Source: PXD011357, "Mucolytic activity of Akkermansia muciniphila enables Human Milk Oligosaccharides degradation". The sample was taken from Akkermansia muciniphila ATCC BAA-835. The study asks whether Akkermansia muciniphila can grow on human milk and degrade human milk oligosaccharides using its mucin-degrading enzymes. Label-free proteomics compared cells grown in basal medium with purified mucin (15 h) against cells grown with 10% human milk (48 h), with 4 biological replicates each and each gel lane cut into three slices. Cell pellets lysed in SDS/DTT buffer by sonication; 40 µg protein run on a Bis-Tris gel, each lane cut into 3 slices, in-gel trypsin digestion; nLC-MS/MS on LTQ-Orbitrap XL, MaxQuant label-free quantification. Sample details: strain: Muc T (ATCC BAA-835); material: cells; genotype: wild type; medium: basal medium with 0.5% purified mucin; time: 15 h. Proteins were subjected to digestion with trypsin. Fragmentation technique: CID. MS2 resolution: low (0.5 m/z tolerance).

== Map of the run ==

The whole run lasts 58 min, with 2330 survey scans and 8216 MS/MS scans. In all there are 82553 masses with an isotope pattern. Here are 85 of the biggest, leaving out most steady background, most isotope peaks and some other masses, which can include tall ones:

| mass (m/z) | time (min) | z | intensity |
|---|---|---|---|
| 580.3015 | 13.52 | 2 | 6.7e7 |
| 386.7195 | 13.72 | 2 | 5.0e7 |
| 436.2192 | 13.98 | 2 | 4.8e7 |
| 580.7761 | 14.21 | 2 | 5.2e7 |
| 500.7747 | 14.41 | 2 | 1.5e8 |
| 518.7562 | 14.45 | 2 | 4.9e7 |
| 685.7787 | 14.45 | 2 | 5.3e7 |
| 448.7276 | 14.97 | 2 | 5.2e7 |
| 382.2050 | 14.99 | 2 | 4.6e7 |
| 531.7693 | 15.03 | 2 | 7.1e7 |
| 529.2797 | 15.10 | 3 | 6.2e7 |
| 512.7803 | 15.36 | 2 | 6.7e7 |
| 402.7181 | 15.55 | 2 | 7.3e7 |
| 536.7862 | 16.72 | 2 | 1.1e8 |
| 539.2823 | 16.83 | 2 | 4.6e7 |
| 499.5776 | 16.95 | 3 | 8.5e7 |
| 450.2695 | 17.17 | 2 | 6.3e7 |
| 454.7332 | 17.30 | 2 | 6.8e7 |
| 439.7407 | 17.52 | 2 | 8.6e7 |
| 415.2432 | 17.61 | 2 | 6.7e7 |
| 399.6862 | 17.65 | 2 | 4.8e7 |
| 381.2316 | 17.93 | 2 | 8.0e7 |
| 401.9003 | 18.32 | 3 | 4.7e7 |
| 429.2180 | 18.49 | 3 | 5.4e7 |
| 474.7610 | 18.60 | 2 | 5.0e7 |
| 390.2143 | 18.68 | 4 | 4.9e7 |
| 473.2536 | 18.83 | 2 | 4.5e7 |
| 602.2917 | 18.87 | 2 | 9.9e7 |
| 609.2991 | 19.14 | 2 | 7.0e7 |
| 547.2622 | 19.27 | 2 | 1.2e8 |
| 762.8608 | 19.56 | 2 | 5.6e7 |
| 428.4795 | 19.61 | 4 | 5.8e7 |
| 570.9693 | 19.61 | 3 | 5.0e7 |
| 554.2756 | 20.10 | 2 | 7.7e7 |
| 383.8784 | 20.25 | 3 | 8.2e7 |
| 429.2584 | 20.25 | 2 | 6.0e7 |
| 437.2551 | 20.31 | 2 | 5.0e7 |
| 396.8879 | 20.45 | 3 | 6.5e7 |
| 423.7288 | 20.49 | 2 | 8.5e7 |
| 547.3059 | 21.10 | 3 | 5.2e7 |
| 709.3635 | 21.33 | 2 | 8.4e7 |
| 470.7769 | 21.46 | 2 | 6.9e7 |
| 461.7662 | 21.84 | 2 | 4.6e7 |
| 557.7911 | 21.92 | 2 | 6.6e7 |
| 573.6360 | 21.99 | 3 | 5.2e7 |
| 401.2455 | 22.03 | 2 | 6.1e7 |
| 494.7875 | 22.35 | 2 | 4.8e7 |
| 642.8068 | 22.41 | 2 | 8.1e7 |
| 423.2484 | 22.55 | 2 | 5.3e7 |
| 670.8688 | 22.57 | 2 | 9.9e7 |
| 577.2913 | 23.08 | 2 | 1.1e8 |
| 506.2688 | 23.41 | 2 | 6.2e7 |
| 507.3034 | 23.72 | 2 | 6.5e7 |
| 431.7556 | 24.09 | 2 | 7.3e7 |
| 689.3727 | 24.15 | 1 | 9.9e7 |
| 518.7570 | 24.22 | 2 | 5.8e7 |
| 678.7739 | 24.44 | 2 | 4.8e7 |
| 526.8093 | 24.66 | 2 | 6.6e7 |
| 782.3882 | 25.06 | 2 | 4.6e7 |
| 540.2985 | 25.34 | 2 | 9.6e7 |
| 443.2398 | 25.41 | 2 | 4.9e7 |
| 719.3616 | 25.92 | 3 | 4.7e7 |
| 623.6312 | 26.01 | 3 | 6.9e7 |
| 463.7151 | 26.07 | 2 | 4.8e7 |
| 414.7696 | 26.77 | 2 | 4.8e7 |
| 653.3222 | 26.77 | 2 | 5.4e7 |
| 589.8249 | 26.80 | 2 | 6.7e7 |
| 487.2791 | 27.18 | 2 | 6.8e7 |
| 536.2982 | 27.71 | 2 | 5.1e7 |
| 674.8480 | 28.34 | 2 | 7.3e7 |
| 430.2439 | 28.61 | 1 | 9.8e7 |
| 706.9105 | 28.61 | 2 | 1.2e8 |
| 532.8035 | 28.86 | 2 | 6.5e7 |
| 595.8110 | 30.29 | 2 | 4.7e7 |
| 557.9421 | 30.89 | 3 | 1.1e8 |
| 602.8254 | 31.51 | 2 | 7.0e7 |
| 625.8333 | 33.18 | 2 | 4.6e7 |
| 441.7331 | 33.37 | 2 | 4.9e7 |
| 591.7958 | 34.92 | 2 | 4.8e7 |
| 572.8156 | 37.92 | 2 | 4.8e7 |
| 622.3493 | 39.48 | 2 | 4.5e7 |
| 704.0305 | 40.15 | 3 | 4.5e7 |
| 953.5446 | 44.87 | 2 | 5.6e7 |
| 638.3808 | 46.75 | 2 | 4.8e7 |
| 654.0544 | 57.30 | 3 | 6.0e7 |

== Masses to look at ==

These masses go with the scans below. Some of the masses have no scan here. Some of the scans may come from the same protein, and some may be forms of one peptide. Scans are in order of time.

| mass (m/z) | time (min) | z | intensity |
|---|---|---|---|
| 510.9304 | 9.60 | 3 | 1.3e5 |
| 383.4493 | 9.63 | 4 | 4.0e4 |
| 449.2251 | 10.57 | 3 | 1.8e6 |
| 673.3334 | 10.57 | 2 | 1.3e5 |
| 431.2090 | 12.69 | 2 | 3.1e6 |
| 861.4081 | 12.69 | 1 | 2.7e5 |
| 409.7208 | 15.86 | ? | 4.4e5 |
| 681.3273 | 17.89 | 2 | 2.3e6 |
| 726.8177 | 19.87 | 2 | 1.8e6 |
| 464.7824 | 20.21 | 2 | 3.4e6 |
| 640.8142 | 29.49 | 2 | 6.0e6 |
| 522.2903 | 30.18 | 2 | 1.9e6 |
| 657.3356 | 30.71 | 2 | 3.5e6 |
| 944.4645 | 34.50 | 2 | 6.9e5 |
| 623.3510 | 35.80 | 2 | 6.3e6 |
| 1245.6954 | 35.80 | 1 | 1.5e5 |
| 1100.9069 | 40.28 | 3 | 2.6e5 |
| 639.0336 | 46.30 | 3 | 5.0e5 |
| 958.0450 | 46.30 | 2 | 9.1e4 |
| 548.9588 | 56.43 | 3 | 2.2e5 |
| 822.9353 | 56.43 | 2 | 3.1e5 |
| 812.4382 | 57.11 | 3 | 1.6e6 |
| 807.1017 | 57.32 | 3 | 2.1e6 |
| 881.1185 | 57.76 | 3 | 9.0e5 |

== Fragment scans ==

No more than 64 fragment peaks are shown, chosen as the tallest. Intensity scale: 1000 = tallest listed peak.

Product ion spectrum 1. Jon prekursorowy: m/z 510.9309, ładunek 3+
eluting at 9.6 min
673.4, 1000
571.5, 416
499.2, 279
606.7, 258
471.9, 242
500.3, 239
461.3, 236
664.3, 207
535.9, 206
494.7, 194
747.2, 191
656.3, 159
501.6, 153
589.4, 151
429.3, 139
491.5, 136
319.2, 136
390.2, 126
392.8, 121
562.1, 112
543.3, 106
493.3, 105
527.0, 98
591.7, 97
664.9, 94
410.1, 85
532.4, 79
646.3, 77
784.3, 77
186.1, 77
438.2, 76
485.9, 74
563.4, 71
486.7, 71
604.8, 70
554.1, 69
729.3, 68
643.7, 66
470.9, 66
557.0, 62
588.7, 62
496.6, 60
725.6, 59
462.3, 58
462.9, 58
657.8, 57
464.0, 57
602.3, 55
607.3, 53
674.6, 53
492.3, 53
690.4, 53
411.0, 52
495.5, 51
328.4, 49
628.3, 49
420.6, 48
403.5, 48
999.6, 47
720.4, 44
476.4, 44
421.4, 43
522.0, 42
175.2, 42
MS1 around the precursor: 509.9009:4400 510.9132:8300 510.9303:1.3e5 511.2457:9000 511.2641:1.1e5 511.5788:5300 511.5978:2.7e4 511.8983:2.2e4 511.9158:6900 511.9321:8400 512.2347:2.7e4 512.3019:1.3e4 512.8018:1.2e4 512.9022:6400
Rank 1: GKYGHIQGTGAAAGSR - 0.99
Assignments: 319.2 is y3+ | 390.2 is y4+ | 461.3 is y5+ | 532.4 is y6+ | 589.4 is y7+ | 690.4 is y8+ | 438.2 is y10++ | 494.7 is y11++ | 591.7 is y13++ | 673.4 is y14++ | 186.1 is b2+ | 543.3 is b5+ | 656.3 is b6+ | 392.8 is b7++ | 471.9 is b9++ | 999.6 is b10+ | 535.9 is b11++ | 571.5 is b12++ | 606.7 is b13++ | 429.3 is y10-H2O++ | 491.5 is b10-H2O++ | 527.0 is b11-H2O++ | 462.3 is y5+ iso1

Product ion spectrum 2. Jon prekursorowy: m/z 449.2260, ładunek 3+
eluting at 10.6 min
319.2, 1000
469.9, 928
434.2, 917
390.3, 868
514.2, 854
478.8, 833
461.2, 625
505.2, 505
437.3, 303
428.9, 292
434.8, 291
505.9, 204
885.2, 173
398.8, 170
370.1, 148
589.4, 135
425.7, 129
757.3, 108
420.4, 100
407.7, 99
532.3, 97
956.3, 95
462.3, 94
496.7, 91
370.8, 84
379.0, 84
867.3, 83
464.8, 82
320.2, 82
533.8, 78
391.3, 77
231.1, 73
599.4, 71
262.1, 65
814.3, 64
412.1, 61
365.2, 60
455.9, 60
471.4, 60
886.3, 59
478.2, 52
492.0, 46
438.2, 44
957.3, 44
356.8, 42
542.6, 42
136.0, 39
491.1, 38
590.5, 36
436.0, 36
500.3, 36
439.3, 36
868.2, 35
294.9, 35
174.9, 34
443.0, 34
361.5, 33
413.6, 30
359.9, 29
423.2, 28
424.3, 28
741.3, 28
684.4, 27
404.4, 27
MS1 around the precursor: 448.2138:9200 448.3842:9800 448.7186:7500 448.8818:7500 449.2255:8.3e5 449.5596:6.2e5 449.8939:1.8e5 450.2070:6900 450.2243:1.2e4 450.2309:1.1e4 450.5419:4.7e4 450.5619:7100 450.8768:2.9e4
Relative to scan 1, the neutral mass is about 185.11 Da lighter. Recurring here: that scan's y3+, y4+, y5+, y6+ and y7+. Moved by the same mass, divided by the ion's charge: scan 1's b6+ to 471.4 (b4+ here), b9++ to 379.0 (b7++ here), b10+ to 814.3 (b8+ here), b12++ to 478.8 (b10++ here), b13++ to 514.2 (b11++ here).
Rank 1: YGHIQGTGAAAGSR - 0.99
Assignments: 262.1 is y2+ | 319.2 is y3+ | 390.3 is y4+ | 461.2 is y5+ | 532.3 is y6+ | 589.4 is y7+ | 471.4 is b4+ | 599.4 is b5+ | 757.3 is b7+ | 379.0 is b7++ | 814.3 is b8+ | 407.7 is b8++ | 885.2 is b9+ | 956.3 is b10+ | 478.8 is b10++ | 514.2 is b11++ | 398.8 is b8-H2O++ | 867.3 is b9-H2O+ | 434.2 is b9-H2O++ | 469.9 is b10-H2O++ | 505.2 is b11-H2O++ | 370.1 is b7-H2O++ or y12-H2O+++ | 391.3 is y4+ iso1 | 462.3 is y5+ iso1 | 590.5 is y7+ iso1 | 868.2 is b9-H2O+ iso1 | 886.3 is b9+ iso1 | 957.3 is b10+ iso1

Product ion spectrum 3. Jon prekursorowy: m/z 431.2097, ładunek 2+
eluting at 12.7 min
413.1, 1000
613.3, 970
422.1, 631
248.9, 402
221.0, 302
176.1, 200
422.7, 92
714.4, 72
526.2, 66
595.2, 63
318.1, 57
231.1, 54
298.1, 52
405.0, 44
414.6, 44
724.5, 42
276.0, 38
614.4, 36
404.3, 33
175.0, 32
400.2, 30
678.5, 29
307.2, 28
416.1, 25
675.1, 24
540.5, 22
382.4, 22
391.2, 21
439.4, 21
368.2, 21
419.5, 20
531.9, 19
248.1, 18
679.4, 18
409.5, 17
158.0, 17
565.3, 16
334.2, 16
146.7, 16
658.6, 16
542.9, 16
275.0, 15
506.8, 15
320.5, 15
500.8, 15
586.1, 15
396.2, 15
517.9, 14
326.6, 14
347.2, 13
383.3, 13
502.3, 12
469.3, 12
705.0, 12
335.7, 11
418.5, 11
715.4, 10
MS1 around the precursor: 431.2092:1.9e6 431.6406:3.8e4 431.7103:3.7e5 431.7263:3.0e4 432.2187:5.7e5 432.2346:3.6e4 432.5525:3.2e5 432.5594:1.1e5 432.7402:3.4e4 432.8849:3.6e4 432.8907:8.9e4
Rank 1: FTSSYTR - 0.99
Assignments: 175.0 is y1+ | 276.0 is y2+ | 526.2 is y4+ | 613.3 is y5+ | 307.2 is y5++ | 714.4 is y6+ | 248.9 is b2+ | 595.2 is y5-H2O+ | 231.1 is b2-H2O+ | 318.1 is b3-H2O+ | 405.0 is b4-H2O+ | 221.0 is a2+ | 422.1 is parent-H2O++ | 614.4 is y5+ iso1 | 715.4 is y6+ iso1

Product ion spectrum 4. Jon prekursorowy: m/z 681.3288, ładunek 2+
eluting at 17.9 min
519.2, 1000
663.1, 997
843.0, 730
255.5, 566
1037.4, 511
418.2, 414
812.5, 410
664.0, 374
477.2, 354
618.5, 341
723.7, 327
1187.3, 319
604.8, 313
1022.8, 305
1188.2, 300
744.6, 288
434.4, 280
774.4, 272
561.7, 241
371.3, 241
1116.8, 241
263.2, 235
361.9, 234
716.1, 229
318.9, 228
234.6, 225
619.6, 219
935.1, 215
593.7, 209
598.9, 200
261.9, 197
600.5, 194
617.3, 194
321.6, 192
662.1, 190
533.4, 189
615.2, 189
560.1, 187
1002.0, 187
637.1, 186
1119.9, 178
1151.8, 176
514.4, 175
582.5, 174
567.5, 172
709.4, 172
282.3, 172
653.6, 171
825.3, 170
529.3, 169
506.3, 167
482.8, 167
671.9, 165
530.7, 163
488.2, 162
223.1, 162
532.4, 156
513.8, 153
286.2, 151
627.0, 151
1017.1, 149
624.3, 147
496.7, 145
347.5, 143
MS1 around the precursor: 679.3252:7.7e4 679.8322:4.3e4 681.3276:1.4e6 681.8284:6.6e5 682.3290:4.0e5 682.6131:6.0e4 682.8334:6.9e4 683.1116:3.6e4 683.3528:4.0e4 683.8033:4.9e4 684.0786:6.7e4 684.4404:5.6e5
Rank 1: AGLEGC[+57.0215]GVVQESR - 0.99
Assignments: 519.2 is y4+ | 618.5 is y5+ | 774.4 is y7+ | 371.3 is b4+ | 617.3 is y11++ or a7+

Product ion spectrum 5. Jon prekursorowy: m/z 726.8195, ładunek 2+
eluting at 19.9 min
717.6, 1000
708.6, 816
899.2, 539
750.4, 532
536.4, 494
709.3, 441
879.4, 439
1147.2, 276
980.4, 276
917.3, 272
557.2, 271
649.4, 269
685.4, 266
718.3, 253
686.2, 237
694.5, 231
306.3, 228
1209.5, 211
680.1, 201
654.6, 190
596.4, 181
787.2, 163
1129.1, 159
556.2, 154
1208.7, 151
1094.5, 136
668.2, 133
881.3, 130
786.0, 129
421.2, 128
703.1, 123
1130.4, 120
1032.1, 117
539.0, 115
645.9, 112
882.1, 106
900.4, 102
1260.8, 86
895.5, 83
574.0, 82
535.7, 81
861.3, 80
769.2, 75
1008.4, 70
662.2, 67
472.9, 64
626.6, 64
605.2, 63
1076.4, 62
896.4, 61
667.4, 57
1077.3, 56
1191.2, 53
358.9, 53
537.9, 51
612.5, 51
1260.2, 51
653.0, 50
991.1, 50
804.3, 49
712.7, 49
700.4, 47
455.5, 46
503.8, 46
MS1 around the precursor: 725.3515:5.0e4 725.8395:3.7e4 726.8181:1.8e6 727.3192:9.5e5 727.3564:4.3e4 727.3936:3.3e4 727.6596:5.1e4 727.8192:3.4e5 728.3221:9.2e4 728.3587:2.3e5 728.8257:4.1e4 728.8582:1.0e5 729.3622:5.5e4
Rank 1: GSVDNTETIDDMR - 0.99
Assignments: 306.3 is y2+ | 421.2 is y3+ | 536.4 is y4+ | 649.4 is y5+ | 750.4 is y6+ | 879.4 is y7+ | 980.4 is y8+ | 1094.5 is y9+ | 1209.5 is y10+ | 804.3 is b8+ | 917.3 is b9+ | 861.3 is y7-H2O+ | 1076.4 is y9-H2O+ | 556.2 is b6-H2O+ | 557.2 is b6-NH3+ | 685.4 is b7-H2O+ | 787.2 is b8-NH3+ | 717.6 is parent-H2O++

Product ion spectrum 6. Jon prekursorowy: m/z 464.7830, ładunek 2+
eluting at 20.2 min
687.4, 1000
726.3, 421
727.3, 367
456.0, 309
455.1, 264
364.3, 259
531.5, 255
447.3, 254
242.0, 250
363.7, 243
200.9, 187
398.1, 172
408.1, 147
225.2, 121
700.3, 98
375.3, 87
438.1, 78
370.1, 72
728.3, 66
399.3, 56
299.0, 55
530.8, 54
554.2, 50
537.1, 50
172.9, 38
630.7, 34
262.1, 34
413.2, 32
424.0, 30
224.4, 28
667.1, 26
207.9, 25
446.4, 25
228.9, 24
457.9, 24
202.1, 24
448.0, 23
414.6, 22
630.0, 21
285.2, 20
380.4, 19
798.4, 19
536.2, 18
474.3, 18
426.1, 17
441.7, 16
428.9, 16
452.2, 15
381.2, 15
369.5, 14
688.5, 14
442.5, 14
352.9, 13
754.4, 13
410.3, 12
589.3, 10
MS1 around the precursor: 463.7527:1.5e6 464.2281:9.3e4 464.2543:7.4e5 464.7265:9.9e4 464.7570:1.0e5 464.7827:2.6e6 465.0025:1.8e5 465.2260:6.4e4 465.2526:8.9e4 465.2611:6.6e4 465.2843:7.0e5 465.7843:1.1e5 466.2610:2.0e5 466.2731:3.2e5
Rank 1: LQGVGVISR - 0.99
Assignments: 262.1 is y2+ | 375.3 is y3+ | 531.5 is y5+ | 687.4 is y7+ | 408.1 is y8++ | 242.0 is b2+ | 299.0 is b3+ | 398.1 is b4+ | 455.1 is b5+ | 554.2 is b6+ | 667.1 is b7+ | 225.2 is b2-NH3+ | 438.1 is b5-NH3+ | 537.1 is b6-NH3+ | 370.1 is a4+ | 456.0 is parent-H2O++ | 688.5 is y7+ iso1

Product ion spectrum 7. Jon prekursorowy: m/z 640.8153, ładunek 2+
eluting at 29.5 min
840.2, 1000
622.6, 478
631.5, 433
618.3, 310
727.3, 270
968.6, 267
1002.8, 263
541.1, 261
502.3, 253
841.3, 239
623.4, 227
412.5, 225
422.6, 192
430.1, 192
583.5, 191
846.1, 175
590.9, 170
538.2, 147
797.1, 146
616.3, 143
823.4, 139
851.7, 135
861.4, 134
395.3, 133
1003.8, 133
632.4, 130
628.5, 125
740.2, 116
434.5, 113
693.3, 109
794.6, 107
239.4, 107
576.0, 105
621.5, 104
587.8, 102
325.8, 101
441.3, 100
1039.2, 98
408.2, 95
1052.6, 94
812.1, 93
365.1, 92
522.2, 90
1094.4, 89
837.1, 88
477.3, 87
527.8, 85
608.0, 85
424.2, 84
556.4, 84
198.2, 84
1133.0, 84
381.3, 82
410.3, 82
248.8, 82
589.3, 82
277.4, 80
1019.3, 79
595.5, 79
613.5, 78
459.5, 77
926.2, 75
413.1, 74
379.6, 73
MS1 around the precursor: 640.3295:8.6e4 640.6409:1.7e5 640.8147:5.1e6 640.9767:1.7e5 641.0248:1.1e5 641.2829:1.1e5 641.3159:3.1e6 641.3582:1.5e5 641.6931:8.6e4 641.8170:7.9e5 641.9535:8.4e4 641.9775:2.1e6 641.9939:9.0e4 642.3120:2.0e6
Rank 1: EVLVFC[+57.0215]DEAAK - 0.90
Assignments: 693.3 is y6+ | 840.2 is y7+ | 1052.6 is y9+ | 441.3 is b4+ | 823.4 is y7-NH3+ | 413.1 is a4+ | 631.5 is parent-H2O++ | 841.3 is y7+ iso1

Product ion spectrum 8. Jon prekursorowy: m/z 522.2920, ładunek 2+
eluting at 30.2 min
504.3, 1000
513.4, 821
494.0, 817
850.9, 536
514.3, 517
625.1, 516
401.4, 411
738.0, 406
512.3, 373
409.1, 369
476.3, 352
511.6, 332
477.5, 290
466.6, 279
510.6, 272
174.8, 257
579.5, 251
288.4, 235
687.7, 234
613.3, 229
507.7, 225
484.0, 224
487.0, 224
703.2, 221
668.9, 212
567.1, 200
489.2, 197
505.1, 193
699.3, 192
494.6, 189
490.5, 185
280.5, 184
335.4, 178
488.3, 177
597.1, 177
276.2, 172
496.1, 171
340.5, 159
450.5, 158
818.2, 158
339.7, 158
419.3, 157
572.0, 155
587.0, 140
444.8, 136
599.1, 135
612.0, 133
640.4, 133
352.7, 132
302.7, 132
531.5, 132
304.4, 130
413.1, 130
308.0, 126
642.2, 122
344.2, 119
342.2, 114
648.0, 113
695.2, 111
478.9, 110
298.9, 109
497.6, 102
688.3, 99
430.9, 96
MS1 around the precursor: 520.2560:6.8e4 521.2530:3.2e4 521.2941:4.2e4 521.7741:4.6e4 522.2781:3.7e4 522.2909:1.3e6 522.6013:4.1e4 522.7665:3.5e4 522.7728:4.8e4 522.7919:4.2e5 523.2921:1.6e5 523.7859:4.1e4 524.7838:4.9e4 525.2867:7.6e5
Rank 1: EGDEVILLR - 0.80
Assignments: 174.8 is y1+ | 401.4 is y3+ | 613.3 is y5+ | 430.9 is b4+ | 413.1 is b4-H2O+ | 625.1 is b6-H2O+ | 513.4 is parent-H2O++

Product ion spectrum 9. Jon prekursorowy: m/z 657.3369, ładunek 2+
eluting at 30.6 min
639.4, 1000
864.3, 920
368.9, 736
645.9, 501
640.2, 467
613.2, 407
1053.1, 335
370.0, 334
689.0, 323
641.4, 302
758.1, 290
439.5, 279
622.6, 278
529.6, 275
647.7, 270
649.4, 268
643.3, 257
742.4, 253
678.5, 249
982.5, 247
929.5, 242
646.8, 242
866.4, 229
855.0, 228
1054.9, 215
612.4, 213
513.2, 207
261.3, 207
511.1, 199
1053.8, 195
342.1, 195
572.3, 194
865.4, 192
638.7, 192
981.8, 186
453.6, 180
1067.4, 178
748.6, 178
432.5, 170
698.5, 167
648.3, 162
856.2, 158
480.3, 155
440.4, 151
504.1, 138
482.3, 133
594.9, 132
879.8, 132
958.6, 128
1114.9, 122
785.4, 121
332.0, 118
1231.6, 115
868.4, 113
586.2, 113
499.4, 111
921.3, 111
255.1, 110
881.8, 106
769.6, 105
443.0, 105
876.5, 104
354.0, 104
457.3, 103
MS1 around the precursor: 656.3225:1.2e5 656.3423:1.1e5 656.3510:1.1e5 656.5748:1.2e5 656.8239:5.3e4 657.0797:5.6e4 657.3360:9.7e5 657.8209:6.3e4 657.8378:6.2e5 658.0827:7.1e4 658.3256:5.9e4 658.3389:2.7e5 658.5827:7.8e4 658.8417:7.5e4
Rank 1: LFATDEVYEVK - 0.85
Assignments: 982.5 is y8+ | 261.3 is b2+ | 332.0 is b3+ | 648.3 is parent-H2O++

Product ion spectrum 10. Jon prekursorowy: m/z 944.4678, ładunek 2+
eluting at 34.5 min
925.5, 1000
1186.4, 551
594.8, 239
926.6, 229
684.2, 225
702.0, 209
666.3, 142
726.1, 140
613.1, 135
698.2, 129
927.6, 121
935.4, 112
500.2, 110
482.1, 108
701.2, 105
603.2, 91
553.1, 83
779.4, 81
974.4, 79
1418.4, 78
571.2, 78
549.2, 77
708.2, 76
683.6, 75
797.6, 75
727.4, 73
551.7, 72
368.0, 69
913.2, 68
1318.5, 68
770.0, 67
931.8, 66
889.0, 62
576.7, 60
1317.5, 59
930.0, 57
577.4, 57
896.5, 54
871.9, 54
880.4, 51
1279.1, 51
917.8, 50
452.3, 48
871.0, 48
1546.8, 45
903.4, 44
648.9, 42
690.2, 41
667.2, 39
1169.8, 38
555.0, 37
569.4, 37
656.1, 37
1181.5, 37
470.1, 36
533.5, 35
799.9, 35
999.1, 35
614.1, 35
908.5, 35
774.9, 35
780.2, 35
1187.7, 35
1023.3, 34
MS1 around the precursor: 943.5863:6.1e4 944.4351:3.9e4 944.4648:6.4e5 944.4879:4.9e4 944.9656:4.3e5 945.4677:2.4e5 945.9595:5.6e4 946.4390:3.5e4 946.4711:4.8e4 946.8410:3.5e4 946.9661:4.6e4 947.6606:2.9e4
Rank 1: QVIETMPDGPINMVDTK - 0.90
Assignments: 974.4 is y9+ | 1186.4 is y11+ | 1317.5 is y12+ | 1418.4 is y13+ | 880.4 is y16++ | 470.1 is b4+ | 571.2 is b5+ | 1181.5 is b11+ | 690.2 is y6-NH3+ | 553.1 is b5-H2O+ | 684.2 is b6-H2O+ | 701.2 is y13-H2O++ or y13-NH3++ | 935.4 is parent-H2O++

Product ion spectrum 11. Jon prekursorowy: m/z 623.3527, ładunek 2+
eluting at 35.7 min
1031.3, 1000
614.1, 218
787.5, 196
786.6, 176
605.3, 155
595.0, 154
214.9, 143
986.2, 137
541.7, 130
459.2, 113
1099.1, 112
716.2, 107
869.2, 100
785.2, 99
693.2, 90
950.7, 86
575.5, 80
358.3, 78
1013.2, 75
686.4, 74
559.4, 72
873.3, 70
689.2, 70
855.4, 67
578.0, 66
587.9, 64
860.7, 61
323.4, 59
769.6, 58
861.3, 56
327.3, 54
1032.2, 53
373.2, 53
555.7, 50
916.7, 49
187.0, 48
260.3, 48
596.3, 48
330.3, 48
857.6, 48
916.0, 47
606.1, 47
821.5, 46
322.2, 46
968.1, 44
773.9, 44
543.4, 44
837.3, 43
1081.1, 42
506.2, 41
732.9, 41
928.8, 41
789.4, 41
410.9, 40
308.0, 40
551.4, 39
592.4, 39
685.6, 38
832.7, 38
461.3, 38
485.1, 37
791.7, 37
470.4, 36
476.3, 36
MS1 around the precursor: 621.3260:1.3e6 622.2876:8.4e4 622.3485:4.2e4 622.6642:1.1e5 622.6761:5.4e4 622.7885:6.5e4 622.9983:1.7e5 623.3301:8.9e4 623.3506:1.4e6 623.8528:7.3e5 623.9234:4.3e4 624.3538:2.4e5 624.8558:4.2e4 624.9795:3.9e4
Rank 1: TLDETEALLLK - 0.99
Assignments: 373.2 is y3+ | 686.4 is y6+ | 787.5 is y7+ | 1031.3 is y9+ | 214.9 is b2+ | 459.2 is b4+ | 689.2 is b6+ | 873.3 is b8+ | 986.2 is b9+ | 855.4 is b8-H2O+ | 187.0 is a2+ | 614.1 is parent-H2O++ | 1032.2 is y9+ iso1

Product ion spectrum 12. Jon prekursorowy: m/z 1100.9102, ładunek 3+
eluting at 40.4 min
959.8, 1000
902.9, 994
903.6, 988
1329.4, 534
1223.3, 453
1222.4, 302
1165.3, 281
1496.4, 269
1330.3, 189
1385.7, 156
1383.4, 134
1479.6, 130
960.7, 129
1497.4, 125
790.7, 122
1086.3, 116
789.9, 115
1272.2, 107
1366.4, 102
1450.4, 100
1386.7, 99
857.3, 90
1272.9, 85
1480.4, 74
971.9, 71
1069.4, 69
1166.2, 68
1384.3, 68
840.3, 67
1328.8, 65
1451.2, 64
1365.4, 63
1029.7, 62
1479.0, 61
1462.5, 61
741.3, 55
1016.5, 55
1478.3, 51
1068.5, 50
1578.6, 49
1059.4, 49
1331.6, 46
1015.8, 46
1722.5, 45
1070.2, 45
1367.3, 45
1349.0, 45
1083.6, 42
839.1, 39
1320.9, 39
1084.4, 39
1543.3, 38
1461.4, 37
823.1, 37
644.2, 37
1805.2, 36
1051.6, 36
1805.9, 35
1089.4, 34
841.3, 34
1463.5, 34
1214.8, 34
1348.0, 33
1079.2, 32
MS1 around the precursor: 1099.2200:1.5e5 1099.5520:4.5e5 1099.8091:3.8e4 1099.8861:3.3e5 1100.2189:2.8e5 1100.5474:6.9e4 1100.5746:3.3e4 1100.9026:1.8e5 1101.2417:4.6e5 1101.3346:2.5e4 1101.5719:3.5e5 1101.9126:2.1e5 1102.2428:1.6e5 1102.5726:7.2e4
Rank 1: TNGEEINVDNPSLLPEPQEIQEIREPIVK - 0.99
Assignments: 1578.6 is y13+ | 789.9 is y13++ | 902.9 is y15++ | 959.8 is y16++ | 1015.8 is y17++ | 1059.4 is y18++ | 1222.4 is y21++ | 1272.2 is y22++ | 1329.4 is y23++ | 1385.7 is y24++ | 1450.4 is y25++ | 1543.3 is y27++ | 644.2 is b6+ | 857.3 is b8+ | 1086.3 is b10+ | 1383.4 is b13+ | 1496.4 is b14+ | 1722.5 is b16+ | 839.1 is b8-H2O+ | 1365.4 is b13-H2O+ | 1366.4 is b13-NH3+ | 1214.8 is b22-H2O++ | 1165.3 is b11-H2O+ or y20++ | 1367.3 is b13-NH3+ iso1 | 1384.3 is b13+ iso1 | 1497.4 is b14+ iso1

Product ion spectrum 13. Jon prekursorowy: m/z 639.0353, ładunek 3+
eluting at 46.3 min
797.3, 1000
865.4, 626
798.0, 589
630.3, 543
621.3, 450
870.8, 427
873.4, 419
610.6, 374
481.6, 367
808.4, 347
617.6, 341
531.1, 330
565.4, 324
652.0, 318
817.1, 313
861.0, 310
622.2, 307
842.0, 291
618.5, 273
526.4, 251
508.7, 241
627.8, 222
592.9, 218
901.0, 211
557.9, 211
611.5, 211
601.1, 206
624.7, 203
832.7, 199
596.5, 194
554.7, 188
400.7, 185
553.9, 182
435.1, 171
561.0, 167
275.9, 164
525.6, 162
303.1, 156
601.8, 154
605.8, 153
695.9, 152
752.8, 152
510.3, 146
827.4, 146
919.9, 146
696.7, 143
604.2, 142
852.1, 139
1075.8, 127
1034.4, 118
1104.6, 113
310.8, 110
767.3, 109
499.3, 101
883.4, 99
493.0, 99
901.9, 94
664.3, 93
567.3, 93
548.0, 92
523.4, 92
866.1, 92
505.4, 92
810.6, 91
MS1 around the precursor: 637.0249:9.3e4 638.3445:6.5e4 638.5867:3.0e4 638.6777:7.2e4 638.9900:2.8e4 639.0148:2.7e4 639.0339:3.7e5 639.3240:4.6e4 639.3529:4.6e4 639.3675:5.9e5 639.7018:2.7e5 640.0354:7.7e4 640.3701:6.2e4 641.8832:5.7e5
Rank 1: GLIKDPALGPVSANFLFR - 0.99
Assignments: 435.1 is y3+ | 767.3 is y6+ | 554.7 is y10++ | 752.8 is y14++ | 873.4 is y16++ | 808.4 is b8+ | 865.4 is b9+ | 481.6 is b10++ | 531.1 is b11++ | 797.3 is b16++ | 870.8 is b17++ | 510.3 is b5-NH3+ | 610.6 is b13++ or y11++

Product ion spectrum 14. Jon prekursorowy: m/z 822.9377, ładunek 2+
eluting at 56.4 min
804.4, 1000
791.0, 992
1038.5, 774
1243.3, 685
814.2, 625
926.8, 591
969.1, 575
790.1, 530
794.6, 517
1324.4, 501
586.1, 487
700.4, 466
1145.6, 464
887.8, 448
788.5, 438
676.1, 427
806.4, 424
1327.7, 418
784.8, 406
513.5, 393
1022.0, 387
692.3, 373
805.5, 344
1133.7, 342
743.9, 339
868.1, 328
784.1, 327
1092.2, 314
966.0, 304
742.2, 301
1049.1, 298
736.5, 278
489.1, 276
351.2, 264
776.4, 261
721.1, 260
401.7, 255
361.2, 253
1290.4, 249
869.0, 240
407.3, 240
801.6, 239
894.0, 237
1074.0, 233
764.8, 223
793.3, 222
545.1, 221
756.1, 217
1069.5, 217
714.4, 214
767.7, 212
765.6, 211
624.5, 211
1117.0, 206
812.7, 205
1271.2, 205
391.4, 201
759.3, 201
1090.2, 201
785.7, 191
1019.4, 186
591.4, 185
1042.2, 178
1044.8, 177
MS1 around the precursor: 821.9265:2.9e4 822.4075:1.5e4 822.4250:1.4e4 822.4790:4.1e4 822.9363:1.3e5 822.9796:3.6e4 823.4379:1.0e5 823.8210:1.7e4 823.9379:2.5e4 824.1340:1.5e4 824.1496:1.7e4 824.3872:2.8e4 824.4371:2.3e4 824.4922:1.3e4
Rank 1: M[+15.9949]GIGIDDILEAVVQR - 0.90
Assignments: 1042.2 is y9+ | 1327.7 is y12+ | 1243.3 is b12+

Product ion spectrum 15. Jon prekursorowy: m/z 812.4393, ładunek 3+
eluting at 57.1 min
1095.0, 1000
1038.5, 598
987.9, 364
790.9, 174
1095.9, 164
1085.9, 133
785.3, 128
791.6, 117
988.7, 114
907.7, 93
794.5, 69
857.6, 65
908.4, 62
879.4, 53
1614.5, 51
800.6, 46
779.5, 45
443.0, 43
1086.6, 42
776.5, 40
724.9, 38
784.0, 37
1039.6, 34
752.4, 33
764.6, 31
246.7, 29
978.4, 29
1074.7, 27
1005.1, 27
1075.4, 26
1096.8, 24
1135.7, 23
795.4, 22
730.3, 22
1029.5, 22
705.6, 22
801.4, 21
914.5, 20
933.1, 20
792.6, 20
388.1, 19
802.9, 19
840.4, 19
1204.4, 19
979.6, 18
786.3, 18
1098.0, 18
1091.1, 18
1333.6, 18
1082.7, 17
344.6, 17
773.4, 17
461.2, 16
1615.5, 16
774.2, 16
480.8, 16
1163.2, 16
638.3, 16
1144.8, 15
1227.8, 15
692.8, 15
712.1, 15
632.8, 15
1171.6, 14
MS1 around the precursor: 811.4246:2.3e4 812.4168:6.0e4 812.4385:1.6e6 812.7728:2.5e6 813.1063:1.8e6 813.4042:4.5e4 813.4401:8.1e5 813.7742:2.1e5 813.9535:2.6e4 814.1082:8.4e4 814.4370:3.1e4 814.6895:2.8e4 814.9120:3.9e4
Rank 1: VM[+15.9949]LTC[+57.0215]TVPLAEILVDFNDKLK - 0.99
Assignments: 764.6 is y6+ | 879.4 is y7+ | 978.4 is y8+ | 857.6 is y15++ | 907.7 is y16++ | 987.9 is y17++ | 1038.5 is y18++ | 1095.0 is y19++ | 1029.5 is y18-H2O++ | 1085.9 is y19-H2O++ | 979.6 is y8+ iso1

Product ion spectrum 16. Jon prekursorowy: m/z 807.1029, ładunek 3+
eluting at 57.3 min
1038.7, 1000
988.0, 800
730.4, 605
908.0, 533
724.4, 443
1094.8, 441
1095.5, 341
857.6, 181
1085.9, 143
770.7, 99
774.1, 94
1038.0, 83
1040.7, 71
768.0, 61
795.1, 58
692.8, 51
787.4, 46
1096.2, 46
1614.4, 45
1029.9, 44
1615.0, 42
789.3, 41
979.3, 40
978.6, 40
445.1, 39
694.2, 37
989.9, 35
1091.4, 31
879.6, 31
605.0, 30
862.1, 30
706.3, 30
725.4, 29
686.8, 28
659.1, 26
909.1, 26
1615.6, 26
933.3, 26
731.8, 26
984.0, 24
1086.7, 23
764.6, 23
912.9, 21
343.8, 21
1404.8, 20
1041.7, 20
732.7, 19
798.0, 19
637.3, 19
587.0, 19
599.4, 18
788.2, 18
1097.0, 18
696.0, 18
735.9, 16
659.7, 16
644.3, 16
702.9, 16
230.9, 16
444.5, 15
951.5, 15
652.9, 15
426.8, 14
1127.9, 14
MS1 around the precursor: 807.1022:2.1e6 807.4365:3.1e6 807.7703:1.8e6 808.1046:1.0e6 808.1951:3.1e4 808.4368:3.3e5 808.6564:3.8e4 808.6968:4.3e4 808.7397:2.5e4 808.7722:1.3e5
Relative to scan 15, this peptide measures about 16.01 Da lighter. Shared peaks include scan 15's y6+, y7+, y8+, y15++, y16++, y17++, y18++ and y19++.
Rank 1: VMLTC[+57.0215]TVPLAEILVDFNDKLK - 0.99
Assignments: 764.6 is y6+ | 879.6 is y7+ | 978.6 is y8+ | 1091.4 is y9+ | 1404.8 is y12+ | 1615.0 is y14+ | 857.6 is y15++ | 908.0 is y16++ | 988.0 is y17++ | 1038.7 is y18++ | 692.8 is y18+++ | 1094.8 is y19++ | 730.4 is y19+++ | 774.1 is y20+++ | 445.1 is b4+ | 706.3 is b6+ | 770.7 is b14++ | 979.3 is y17-H2O++ | 787.4 is b7-H2O+

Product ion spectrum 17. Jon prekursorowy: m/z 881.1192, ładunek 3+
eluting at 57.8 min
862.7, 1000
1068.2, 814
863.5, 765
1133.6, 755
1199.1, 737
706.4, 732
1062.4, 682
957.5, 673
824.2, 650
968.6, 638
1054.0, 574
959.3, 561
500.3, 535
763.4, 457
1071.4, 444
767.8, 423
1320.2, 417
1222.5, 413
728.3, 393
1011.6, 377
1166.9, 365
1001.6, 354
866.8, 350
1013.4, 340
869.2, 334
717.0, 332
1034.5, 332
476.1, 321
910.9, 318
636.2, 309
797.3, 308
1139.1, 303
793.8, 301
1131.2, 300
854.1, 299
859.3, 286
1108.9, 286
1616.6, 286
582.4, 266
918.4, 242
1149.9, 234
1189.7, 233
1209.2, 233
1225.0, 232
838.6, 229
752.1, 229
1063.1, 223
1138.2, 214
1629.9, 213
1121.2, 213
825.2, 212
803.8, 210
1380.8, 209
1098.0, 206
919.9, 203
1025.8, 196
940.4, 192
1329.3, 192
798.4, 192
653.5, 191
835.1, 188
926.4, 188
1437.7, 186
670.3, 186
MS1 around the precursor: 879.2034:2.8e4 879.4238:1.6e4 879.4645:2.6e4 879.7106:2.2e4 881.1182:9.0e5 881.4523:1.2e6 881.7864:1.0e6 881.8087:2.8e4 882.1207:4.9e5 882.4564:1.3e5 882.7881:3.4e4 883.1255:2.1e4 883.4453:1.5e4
Rank 1: no confident match

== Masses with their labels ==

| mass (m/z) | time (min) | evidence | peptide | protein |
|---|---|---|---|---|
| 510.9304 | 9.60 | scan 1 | GKYGHIQGTGAAAGSR | secY |
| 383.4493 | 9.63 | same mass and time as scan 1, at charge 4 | GKYGHIQGTGAAAGSR | secY |
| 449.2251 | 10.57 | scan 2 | YGHIQGTGAAAGSR | secY |
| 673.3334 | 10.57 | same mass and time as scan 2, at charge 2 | YGHIQGTGAAAGSR | secY |
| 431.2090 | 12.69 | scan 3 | FTSSYTR | nuoD |
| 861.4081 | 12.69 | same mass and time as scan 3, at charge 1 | FTSSYTR | nuoD |
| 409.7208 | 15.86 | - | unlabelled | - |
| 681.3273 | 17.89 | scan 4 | AGLEGC[+57.0215]GVVQESR | enoyl-[acyl-carrier-protein] reductase (B2URD0) |
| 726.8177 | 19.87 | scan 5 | GSVDNTETIDDMR | lepA |
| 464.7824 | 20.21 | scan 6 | LQGVGVISR | nuoD |
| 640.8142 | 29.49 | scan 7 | EVLVFC[+57.0215]DEAAK | nuoD |
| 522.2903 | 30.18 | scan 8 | EGDEVILLR (uncertain) | enoyl-[acyl-carrier-protein] reductase (B2URD0), if the peptide is right |
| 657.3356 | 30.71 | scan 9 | LFATDEVYEVK | lepA |
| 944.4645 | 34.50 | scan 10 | QVIETMPDGPINMVDTK | nuoD |
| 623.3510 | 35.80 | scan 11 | TLDETEALLLK | nuoD |
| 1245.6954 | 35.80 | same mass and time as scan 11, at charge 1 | TLDETEALLLK | nuoD |
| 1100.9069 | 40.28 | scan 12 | TNGEEINVDNPSLLPEPQEIQEIREPIVK | lepA |
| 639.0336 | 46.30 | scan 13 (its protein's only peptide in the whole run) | GLIKDPALGPVSANFLFR | Trypsin-like protein serine protease typically periplasmic contain C-terminal PDZ domain-like protein (B2UPX2) (rests on one peptide) |
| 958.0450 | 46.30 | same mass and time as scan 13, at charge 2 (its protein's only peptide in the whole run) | GLIKDPALGPVSANFLFR | Trypsin-like protein serine protease typically periplasmic contain C-terminal PDZ domain-like protein (B2UPX2) (rests on one peptide) |
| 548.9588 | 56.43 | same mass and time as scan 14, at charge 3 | M[+15.9949]GIGIDDILEAVVQR | lepA |
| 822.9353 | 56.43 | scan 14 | M[+15.9949]GIGIDDILEAVVQR | lepA |
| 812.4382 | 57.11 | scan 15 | VM[+15.9949]LTC[+57.0215]TVPLAEILVDFNDKLK | lepA |
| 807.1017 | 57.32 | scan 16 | VMLTC[+57.0215]TVPLAEILVDFNDKLK | lepA |
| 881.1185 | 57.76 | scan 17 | unlabelled | - |

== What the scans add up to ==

- Scans 1 and 2: 2 peptides of Protein translocase subunit SecY (secY, B2UQN0). These scans cover residues 461-476 of its 500 residues.
- Scans 3, 6, 7, 10 and 11: 5 peptides of NADH-quinone oxidoreductase subunit D (nuoD, B2ULZ0). These scans cover residues 173-179, 194-215, 223-231 and 297-313 of its 414 residues.
- Scans 5, 9, 12, 14, 15 and 16: 5 peptides of Elongation factor 4 (lepA, B2UQX7). These scans cover residues 167-181, 227-237, 379-407 and 429-462 of its 599 residues.